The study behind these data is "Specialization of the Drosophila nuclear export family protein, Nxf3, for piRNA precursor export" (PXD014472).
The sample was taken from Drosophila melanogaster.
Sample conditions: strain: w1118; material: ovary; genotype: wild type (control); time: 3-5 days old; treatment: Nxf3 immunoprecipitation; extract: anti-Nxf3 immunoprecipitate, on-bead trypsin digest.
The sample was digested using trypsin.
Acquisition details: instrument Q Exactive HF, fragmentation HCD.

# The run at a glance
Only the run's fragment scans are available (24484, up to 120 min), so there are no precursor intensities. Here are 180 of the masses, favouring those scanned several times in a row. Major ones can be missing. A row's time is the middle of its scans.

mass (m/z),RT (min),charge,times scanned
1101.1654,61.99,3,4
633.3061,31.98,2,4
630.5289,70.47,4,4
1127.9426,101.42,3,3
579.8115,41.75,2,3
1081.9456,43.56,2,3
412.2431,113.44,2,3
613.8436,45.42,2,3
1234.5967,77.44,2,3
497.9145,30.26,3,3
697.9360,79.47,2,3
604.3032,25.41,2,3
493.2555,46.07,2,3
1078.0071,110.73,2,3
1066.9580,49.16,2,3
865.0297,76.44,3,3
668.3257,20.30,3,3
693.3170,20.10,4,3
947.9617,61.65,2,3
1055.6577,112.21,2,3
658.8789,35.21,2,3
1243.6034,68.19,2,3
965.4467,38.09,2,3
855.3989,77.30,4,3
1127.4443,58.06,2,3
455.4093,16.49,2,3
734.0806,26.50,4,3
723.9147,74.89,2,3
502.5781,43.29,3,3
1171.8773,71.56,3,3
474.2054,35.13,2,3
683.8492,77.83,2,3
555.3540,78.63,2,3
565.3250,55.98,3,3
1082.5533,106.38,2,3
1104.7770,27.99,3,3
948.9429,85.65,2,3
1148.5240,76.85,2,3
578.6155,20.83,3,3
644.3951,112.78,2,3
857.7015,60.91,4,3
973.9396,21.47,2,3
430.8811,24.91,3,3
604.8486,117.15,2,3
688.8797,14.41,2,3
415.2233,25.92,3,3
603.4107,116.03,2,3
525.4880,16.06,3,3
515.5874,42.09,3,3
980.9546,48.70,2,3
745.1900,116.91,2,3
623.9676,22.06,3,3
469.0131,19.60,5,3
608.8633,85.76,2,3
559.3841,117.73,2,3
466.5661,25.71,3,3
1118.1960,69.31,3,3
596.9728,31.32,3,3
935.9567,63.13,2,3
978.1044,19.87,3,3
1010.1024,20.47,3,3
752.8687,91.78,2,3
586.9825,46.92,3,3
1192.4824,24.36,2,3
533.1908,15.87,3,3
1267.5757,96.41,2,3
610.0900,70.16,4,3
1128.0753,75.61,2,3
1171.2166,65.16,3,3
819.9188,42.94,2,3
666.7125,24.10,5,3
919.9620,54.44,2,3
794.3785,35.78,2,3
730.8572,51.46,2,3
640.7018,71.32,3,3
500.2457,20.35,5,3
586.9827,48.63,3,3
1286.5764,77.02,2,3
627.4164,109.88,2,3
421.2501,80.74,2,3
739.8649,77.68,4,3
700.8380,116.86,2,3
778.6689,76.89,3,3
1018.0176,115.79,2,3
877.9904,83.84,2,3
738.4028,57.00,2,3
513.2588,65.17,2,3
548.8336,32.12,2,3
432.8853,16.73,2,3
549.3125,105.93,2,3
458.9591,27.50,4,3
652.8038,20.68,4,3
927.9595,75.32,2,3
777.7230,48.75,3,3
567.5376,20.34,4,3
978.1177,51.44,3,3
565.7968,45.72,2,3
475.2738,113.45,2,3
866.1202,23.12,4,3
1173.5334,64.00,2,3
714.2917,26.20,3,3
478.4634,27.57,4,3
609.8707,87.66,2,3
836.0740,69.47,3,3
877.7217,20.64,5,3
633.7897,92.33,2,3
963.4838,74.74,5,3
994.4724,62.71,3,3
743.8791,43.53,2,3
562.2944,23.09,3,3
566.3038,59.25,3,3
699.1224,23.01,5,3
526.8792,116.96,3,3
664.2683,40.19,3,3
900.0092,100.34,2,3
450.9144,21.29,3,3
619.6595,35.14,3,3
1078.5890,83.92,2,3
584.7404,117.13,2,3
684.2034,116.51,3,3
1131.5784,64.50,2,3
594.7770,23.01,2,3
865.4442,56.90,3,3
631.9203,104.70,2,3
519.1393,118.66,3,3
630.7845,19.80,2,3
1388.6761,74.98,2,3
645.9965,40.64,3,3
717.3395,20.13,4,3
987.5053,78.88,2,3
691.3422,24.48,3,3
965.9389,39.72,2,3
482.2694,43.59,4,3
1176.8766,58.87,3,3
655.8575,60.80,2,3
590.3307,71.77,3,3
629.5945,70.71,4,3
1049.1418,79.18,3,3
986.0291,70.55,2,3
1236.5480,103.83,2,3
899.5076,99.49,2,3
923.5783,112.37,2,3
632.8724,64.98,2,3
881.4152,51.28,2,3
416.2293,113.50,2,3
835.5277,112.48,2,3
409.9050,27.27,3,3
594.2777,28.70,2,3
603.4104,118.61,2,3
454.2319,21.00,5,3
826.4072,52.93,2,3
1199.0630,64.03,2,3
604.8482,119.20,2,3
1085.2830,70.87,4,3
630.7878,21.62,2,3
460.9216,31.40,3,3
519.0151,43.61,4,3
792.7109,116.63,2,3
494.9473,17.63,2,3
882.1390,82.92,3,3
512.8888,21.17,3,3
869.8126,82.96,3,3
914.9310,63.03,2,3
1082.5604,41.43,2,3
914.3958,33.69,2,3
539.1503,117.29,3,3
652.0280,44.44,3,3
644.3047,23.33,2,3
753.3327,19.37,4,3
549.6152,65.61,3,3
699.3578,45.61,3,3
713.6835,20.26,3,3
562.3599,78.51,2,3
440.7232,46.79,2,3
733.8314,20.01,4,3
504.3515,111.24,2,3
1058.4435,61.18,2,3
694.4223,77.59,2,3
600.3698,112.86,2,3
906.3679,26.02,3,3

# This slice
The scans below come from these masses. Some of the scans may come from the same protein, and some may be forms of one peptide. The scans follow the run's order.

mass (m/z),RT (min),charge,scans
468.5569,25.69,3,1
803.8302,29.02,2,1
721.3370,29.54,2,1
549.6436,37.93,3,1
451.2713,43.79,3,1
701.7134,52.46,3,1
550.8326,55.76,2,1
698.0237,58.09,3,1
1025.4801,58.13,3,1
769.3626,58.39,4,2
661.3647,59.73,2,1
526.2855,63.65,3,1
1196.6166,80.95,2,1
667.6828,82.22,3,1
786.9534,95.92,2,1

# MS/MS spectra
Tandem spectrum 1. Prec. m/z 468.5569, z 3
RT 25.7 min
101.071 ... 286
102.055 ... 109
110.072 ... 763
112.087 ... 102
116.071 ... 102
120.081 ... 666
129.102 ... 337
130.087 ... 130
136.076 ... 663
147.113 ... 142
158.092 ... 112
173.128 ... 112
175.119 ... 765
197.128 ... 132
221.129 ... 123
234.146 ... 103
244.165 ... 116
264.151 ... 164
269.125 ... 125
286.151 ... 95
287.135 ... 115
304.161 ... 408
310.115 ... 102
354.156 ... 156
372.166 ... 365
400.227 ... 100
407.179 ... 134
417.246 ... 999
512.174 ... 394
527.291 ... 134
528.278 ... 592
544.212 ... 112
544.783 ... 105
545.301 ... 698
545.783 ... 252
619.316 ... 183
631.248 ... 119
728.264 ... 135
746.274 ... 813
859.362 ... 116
Candidates:
1) AYHGDSDLQLER: 0.99
What each peak is:
- Imm-Q, 101.071
- Imm-E, 102.055
- Imm-H, 110.072
- Imm-R-NH3, 112.087
- Imm-Y, 136.076
- y1-NH3, 158.092
- y1, 175.119
- y4-H2O++, 264.151
- y2-H2O, 286.151
- y2-NH3, 287.135
- y2, 304.161
- internal HGD, 310.115
- b3-H2O, 354.156
- b3, 372.166
- y3, 417.246
- y4-H2O, 527.291
- y4-NH3, 528.278
- b5, 544.212
- y4, 545.301
- b6, 631.248
- b7-H2O, 728.264
- b7, 746.274
- b8, 859.362

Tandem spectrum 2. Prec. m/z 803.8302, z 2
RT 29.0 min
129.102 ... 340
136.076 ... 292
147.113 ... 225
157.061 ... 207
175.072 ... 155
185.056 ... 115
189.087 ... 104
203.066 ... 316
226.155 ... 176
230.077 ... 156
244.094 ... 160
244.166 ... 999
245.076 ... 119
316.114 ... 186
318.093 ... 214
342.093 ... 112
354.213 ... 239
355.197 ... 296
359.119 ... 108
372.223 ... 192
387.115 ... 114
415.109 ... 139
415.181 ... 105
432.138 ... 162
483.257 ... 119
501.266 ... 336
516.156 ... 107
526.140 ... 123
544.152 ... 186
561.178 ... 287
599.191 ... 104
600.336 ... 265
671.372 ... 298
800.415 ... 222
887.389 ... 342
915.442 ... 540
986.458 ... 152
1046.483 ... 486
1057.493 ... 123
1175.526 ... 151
Candidates:
1) SDDNEMDEAVEQPK: 0.99
What each peak is:
- y1-H2O, 129.102
- y1, 147.113
- a2, 175.072
- b2-H2O, 185.056
- b2, 203.066
- y2-H2O, 226.155
- internal DN, 230.077
- internal NE, 244.094
- y2, 244.166
- internal DE, 245.076
- internal DEA, 316.114
- b3, 318.093
- y3-H2O, 354.213
- y3-NH3, 355.197
- internal DNE, 359.119
- y3, 372.223
- b4-NH3, 415.109
- internal DEAV, 415.181
- b4, 432.138
- y4-H2O, 483.257
- y4, 501.266
- b5-NH3, 544.152
- b5, 561.178
- y5, 600.336
- y6, 671.372
- y7, 800.415
- y8, 915.442
- y9, 1046.483
- y10, 1175.526

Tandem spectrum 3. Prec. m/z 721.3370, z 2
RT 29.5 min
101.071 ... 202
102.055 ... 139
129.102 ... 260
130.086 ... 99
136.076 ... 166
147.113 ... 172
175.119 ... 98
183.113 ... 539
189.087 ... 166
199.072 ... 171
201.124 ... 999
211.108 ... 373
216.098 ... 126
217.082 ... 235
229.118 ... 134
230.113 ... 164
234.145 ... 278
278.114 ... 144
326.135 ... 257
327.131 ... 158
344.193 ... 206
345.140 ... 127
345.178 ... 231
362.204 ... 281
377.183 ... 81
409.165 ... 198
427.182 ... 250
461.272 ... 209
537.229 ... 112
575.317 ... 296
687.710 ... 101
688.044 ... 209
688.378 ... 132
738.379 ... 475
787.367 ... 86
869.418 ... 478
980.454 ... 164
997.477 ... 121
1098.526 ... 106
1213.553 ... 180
Candidates:
1) EVDTQMYNVQSK: 0.99
What each peak is:
- Imm-Q, 101.071
- a1, 102.055
- y1-H2O, 129.102
- y1-NH3, 130.086
- Imm-Y, 136.076
- y1, 147.113
- internal DT-CO, 189.087
- internal DT-H2O, 199.072
- a2, 201.124
- b2-H2O, 211.108
- internal QS, 216.098
- internal DT, 217.082
- b2, 229.118
- internal TQ, 230.113
- y2, 234.145
- internal YN, 278.114
- b3-H2O, 326.135
- internal DTQ-H2O, 327.131
- y3-H2O, 344.193
- internal DTQ, 345.140
- y3-NH3, 345.178
- y3, 362.204
- internal YNV, 377.183
- b4-H2O, 427.182
- y4, 461.272
- y5, 575.317
- y6, 738.379
- y7, 869.418
- y8-NH3, 980.454
- y8, 997.477
- y9, 1098.526
- y10, 1213.553

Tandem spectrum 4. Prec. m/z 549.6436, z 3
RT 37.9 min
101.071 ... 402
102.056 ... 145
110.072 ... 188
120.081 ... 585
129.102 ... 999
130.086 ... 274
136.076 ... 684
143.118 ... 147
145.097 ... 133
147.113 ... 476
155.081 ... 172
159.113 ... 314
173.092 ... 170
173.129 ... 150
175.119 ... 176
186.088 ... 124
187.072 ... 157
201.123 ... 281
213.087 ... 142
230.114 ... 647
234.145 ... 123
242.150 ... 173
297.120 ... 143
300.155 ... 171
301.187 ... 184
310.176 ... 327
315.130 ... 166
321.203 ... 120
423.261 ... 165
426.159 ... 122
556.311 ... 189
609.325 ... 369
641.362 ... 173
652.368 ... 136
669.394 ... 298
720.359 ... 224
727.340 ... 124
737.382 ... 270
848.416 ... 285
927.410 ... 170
Candidates:
1) IKEQGILQQGELYK: 0.99
What each peak is:
- Imm-Q, 101.071
- Imm-E, 102.056
- y1-H2O, 129.102
- y1-NH3, 130.086
- Imm-Y, 136.076
- y1, 147.113
- internal EQG-H2O, 297.120
- internal GEL, 300.155
- y2, 310.176
- internal EQG, 315.130
- y3, 423.261
- b5, 556.311
- y5, 609.325
- b6-NH3, 652.368
- b6, 669.394
- y6-NH3, 720.359
- y6, 737.382
- y7-NH3, 848.416

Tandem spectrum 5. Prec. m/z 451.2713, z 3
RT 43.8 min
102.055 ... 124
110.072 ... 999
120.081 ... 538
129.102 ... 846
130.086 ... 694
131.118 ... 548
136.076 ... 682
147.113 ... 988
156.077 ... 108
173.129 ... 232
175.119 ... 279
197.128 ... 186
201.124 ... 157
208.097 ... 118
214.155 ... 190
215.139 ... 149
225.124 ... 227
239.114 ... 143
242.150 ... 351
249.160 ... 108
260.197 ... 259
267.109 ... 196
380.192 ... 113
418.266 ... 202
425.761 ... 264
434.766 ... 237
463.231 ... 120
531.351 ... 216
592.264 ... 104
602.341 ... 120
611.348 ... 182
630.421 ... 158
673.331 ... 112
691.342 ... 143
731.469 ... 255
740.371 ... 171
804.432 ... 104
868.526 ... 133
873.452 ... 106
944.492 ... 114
Candidates:
1) LQIEHTVISAIK: 0.99
What each peak is:
- Imm-E, 102.055
- Imm-H, 110.072
- y1-H2O, 129.102
- y1-NH3, 130.086
- y1, 147.113
- y4-NH3++, 201.124
- a2, 214.155
- b2-NH3, 225.124
- internal HT, 239.114
- b2, 242.150
- y2, 260.197
- internal EH, 267.109
- internal IEH, 380.192
- y4, 418.266
- y8-H2O++, 425.761
- y8++, 434.766
- y5, 531.351
- y11-NH3++, 611.348
- y6, 630.421
- y7, 731.469
- b7-NH3, 804.432
- y8, 868.526

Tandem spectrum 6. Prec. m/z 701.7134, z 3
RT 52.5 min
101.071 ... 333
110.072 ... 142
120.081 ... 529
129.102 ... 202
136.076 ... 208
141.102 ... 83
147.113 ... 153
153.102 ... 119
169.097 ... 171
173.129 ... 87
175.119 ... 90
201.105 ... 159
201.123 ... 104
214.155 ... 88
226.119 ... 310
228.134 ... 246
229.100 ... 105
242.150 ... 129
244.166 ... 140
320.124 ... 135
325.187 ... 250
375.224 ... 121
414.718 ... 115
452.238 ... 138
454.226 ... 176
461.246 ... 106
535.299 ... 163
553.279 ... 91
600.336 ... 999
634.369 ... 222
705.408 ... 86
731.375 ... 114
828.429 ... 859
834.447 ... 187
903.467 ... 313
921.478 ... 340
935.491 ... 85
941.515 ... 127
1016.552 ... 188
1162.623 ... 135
Candidates:
1) VQVAHVAESIQLPMPQVEK: 0.99
What each peak is:
- Imm-Q, 101.071
- Imm-H, 110.072
- y1-H2O, 129.102
- y1, 147.113
- internal SI-CO, 173.129
- internal PM-CO, 201.105
- internal SI, 201.123
- internal IQ-CO, 214.155
- internal PQ, 226.119
- b2, 228.134
- internal PM, 229.100
- internal IQ, 242.150
- internal PQV, 325.187
- y3, 375.224
- y7++, 414.718
- b9-H2O++, 452.238
- internal PQVE, 454.226
- b9++, 461.246
- b5, 535.299
- internal PMPQV, 553.279
- y5, 600.336
- b6, 634.369
- b7, 705.408
- y6, 731.375
- y7, 828.429
- b8, 834.447
- b9-H2O, 903.467
- b9, 921.478
- y8, 941.515
- b10-H2O, 1016.552
- b11, 1162.623

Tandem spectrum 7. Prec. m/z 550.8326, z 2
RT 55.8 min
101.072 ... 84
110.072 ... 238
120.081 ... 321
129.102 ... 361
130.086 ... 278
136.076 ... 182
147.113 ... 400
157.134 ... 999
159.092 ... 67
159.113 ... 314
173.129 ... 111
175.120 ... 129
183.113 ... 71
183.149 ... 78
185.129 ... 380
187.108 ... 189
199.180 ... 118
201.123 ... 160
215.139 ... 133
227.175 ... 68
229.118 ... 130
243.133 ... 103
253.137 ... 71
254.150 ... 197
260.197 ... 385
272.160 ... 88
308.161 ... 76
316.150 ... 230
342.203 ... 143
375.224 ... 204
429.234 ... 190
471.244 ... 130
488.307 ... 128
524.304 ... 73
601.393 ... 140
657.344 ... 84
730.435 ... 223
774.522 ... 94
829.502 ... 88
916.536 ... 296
Candidates:
1) ALSVELIDIK: 0.99
What each peak is:
- y1-H2O, 129.102
- y1-NH3, 130.086
- y1, 147.113
- a2, 157.134
- internal SV-CO, 159.113
- internal LS-CO, 173.129
- internal LS-H2O, 183.113
- b2, 185.129
- internal SV, 187.108
- internal LI-CO, 199.180
- internal LS, 201.123
- internal EL-CO, 215.139
- internal LI, 227.175
- internal VE, 229.118
- internal EL, 243.133
- b3-H2O, 254.150
- y2, 260.197
- b3, 272.160
- internal SVE, 316.150
- internal VEL, 342.203
- y3, 375.224
- internal LSVE, 429.234
- internal ELID, 471.244
- y4, 488.307
- y5, 601.393
- y6, 730.435
- y7, 829.502
- y8, 916.536

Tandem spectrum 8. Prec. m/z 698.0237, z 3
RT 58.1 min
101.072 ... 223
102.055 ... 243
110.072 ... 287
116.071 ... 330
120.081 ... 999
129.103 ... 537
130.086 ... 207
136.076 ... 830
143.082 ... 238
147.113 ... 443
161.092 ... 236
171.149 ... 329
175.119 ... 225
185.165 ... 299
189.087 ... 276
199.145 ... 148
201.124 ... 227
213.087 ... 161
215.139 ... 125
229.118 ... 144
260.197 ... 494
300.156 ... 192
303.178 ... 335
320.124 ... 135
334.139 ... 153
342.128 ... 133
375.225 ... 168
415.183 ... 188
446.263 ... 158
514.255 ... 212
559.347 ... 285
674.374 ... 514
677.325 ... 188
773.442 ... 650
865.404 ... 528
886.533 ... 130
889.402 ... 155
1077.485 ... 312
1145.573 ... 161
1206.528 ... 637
Candidates:
1) STYIREDPDEIVDLADLK: 0.99
What each peak is:
- Imm-E, 102.055
- y1-H2O, 129.103
- y1-NH3, 130.086
- Imm-Y, 136.076
- y1, 147.113
- a2, 161.092
- b2, 189.087
- internal DL-CO, 201.124
- internal DP, 213.087
- internal DL, 229.118
- y2, 260.197
- internal DLA, 300.156
- b3-H2O, 334.139
- internal EDP, 342.128
- y3, 375.225
- internal DLAD, 415.183
- y4, 446.263
- y5, 559.347
- y6, 674.374
- y7, 773.442
- b7, 865.404
- y8, 886.533
- b9, 1077.485
- b10, 1206.528

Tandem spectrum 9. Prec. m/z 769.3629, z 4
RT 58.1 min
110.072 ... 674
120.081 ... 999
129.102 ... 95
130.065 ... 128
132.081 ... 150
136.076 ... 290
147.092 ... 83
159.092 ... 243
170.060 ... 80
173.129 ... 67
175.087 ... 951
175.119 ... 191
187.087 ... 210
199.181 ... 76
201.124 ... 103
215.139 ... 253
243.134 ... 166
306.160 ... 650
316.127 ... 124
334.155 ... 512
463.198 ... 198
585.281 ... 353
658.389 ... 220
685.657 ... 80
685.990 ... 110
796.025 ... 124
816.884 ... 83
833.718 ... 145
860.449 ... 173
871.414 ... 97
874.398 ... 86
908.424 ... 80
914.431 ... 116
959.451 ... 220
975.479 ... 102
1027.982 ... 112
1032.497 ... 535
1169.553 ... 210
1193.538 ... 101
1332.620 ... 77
Candidates:
1) FWEIISDEHGIDATGAYHGDSDLQLER: 0.99
What each peak is:
- Imm-H, 110.072
- Imm-F, 120.081
- Imm-Y, 136.076
- Imm-W, 159.092
- internal IS-CO, 173.129
- y1, 175.119
- internal IS, 201.124
- internal EI-CO, 215.139
- internal EI, 243.134
- a2, 306.160
- internal WE, 316.127
- b2, 334.155
- b3, 463.198
- y10++, 585.281
- y5, 658.389
- y19+++, 685.657
- y19+++ iso1, 685.990
- y22+++, 796.025
- y15++, 816.884
- y23+++, 833.718
- y7, 860.449
- y24+++, 871.414
- y16++, 874.398
- y25+++, 914.431
- y18++, 959.451
- y8, 975.479
- y19++, 1027.982
- y9, 1032.497
- y10, 1169.553
- y22++, 1193.538
- y11, 1332.620

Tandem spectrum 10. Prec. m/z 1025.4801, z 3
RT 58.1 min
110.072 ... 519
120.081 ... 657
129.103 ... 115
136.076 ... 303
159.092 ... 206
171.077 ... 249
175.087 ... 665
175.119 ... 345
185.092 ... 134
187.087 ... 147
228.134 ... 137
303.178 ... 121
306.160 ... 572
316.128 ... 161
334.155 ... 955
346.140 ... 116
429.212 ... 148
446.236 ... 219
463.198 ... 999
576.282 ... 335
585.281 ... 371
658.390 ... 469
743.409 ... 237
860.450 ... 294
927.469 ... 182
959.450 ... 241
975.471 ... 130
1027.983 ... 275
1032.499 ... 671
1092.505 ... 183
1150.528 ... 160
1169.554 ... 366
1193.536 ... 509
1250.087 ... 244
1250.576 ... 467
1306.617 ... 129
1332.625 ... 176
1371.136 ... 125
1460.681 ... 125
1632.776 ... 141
Same neutral mass as scan 9, at another charge and at about the same time. The peaks in common include that scan's y8, y9, y10, y10++, y11, y18++, y19++ and y22++.
Candidates:
1) FWEIISDEHGIDATGAYHGDSDLQLER: 0.99
What each peak is:
- Imm-H, 110.072
- Imm-F, 120.081
- Imm-Y, 136.076
- Imm-W, 159.092
- y1, 175.119
- a2, 306.160
- internal WE, 316.128
- b2, 334.155
- internal WEI, 429.212
- b3, 463.198
- b4, 576.282
- y10++, 585.281
- y5, 658.390
- y7, 860.450
- y18++, 959.450
- y8, 975.471
- y19++, 1027.983
- y9, 1032.499
- y20++, 1092.505
- y10, 1169.554
- y22++, 1193.536
- y23++, 1250.087
- y24++, 1306.617
- y11, 1332.625
- y25++, 1371.136
- y13, 1460.681
- y15, 1632.776

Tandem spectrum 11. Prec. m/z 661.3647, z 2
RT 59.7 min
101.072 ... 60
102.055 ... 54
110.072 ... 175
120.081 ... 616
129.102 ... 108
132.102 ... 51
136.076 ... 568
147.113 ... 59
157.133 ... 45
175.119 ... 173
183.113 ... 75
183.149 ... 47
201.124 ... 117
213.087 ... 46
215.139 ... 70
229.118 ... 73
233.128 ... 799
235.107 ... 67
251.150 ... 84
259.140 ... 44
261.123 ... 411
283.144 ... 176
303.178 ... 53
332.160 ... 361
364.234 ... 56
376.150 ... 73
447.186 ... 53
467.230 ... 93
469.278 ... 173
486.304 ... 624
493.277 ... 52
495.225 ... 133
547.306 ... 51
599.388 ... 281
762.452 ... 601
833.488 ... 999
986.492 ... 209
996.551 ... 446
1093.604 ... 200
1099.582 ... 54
Candidates:
1) LDPYAYIPLTR: 0.99
What each peak is:
- Imm-Y, 136.076
- y1, 175.119
- a2, 201.124
- internal DP, 213.087
- internal LT, 215.139
- b2, 229.118
- internal PY-CO, 233.128
- internal YA, 235.107
- y2-NH3, 259.140
- internal PY, 261.123
- internal PYA, 332.160
- internal DPY, 376.150
- internal DPYA, 447.186
- y4-NH3, 469.278
- y4, 486.304
- internal PYAY, 495.225
- y9++, 547.306
- y5, 599.388
- y6, 762.452
- y7, 833.488
- y8, 996.551
- y9, 1093.604

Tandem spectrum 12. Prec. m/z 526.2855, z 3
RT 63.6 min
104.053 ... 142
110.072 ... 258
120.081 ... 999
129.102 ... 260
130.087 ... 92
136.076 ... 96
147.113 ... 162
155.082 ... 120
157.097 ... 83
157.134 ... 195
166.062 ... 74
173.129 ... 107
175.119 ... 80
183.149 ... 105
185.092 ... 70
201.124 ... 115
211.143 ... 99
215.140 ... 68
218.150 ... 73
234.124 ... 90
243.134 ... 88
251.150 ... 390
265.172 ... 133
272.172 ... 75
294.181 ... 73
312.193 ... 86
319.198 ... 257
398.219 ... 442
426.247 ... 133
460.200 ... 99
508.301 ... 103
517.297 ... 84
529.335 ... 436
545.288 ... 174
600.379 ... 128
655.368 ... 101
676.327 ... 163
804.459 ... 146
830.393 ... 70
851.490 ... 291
Candidates:
1) LHFFMPGFAPLTAK: 0.99
What each peak is:
- Imm-M, 104.053
- Imm-H, 110.072
- Imm-F, 120.081
- y1-H2O, 129.102
- y1-NH3, 130.087
- y1, 147.113
- internal PG, 155.082
- internal PL-CO, 183.149
- y2-NH3, 201.124
- internal PL, 211.143
- internal LT, 215.140
- y2, 218.150
- b2, 251.150
- y5++, 265.172
- internal PLT-H2O, 294.181
- internal PLT, 312.193
- y3, 319.198
- b3, 398.219
- y5, 529.335
- b4, 545.288
- b5, 676.327
- y8, 804.459

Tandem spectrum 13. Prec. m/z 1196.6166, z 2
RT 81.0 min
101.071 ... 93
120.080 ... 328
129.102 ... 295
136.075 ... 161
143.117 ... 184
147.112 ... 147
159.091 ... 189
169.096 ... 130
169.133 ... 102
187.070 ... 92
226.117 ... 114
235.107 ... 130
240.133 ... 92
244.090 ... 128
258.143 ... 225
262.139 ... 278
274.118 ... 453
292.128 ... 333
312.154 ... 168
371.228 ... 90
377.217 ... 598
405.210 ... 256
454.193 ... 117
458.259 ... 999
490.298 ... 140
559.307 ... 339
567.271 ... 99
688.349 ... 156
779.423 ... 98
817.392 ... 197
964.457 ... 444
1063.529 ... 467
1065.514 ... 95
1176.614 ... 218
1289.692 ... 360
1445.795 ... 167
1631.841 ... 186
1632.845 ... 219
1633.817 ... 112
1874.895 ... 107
Candidates:
1) FSGILDQGEGVLIVFEETPVDK: 0.99
What each peak is:
- Imm-Q, 101.071
- Imm-F, 120.080
- y1-H2O, 129.102
- y1, 147.112
- internal GE, 187.070
- b2, 235.107
- internal SGI-H2O, 240.133
- internal DQ, 244.090
- internal SGI, 258.143
- y2, 262.139
- b3-H2O, 274.118
- b3, 292.128
- internal PVD, 312.154
- internal SGIL, 371.228
- a4, 377.217
- b4, 405.210
- y4, 458.259
- y5, 559.307
- y6, 688.349
- y7, 817.392
- y8, 964.457
- y9, 1063.529
- y10, 1176.614
- y11, 1289.692
- y13, 1445.795
- y15, 1631.841
- y15 iso1, 1632.845

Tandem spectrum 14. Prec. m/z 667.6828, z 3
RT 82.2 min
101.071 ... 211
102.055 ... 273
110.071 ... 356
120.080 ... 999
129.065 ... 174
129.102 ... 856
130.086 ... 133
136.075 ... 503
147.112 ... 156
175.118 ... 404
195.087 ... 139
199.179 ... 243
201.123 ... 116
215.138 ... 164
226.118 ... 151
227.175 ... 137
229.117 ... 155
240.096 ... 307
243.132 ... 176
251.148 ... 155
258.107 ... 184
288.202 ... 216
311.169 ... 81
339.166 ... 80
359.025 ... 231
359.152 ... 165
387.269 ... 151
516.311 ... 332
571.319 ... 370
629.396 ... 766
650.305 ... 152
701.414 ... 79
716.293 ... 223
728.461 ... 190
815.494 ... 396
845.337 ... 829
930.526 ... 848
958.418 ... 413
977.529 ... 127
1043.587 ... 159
Candidates:
1) GHYTEGAELIDSVLEVLR: 0.99
What each peak is:
- internal GA-CO, 101.071
- Imm-E, 102.055
- Imm-H, 110.071
- internal GA, 129.065
- Imm-Y, 136.075
- y1, 175.118
- b2, 195.087
- internal LI-CO, 199.179
- internal ID-CO, 201.123
- internal EL-CO, 215.138
- internal LI, 227.175
- internal ID, 229.117
- internal EGA-H2O, 240.096
- internal EL, 243.132
- internal EGA, 258.107
- y2, 288.202
- internal TEGA, 359.152
- y3, 387.269
- y4, 516.311
- y5, 629.396
- b7, 716.293
- y6, 728.461
- y7, 815.494
- b8, 845.337
- y8, 930.526
- b9, 958.418

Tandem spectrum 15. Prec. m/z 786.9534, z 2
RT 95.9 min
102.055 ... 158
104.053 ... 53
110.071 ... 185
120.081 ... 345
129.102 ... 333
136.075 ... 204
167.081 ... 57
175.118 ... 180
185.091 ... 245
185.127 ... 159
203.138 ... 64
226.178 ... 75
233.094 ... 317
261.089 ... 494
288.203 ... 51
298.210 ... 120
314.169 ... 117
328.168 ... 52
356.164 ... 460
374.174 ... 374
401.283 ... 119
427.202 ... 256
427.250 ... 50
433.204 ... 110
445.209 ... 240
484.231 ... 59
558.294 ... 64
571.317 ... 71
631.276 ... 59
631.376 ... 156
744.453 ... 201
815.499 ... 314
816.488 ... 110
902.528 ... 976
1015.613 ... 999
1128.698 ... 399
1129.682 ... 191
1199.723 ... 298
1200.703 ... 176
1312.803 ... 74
Candidates:
1) EMLAILSALTEIIR: 0.99
What each peak is:
- a1, 102.055
- Imm-M, 104.053
- y1, 175.118
- internal LA, 185.127
- a2, 233.094
- b2, 261.089
- y2, 288.203
- internal LAI, 298.210
- b3-H2O, 356.164
- b3, 374.174
- y3, 401.283
- b4-H2O, 427.202
- b4, 445.209
- b5, 558.294
- y5, 631.376
- y6, 744.453
- y7, 815.499
- y8, 902.528
- y9, 1015.613
- y10, 1128.698
- y11, 1199.723
- y12, 1312.803

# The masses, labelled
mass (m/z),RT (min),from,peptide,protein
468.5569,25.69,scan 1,AYHGDSDLQLER,betaTub56D
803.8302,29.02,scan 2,SDDNEMDEAVEQPK,CG2691
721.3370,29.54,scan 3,EVDTQMYNVQSK,a variant or close relative of betaTub56D
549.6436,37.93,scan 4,IKEQGILQQGELYK,Rpn6
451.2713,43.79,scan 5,LQIEHTVISAIK,CG2691
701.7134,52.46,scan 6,VQVAHVAESIQLPMPQVEK,Rpn6
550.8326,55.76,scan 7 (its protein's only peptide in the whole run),ALSVELIDIK,rig (rests on one peptide)
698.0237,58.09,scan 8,STYIREDPDEIVDLADLK,CG2691
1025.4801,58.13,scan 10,FWEIISDEHGIDATGAYHGDSDLQLER,betaTub56D
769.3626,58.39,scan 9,FWEIISDEHGIDATGAYHGDSDLQLER,betaTub56D
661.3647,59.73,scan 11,LDPYAYIPLTR,CG2691
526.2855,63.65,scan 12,LHFFMPGFAPLTAK,a variant or close relative of betaTub56D
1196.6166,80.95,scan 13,FSGILDQGEGVLIVFEETPVDK,Rpn6
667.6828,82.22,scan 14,GHYTEGAELIDSVLEVLR,a variant or close relative of betaTub56D
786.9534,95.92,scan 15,EMLAILSALTEIIR,CG2691

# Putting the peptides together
- Scans 1, 3, 9, 10, 12 and 14: 5 peptides of Tubulin beta-1 chain (betaTub56D, Q24560) or of its close relatives.
- Scans 2, 5, 8, 11 and 15: 5 peptides of RRP12-like protein (CG2691, Q9VYA7). These scans cover residues 145-158, 298-311, 560-571, 1149-1166 and 1335-1345 of its 1384 residues.
- Scans 4, 6 and 13: 3 peptides of 26S proteasome non-ATPase regulatory subunit 11 (Rpn6, Q7KLV9). These scans cover residues 45-58, 345-363 and 374-395 of its 422 residues.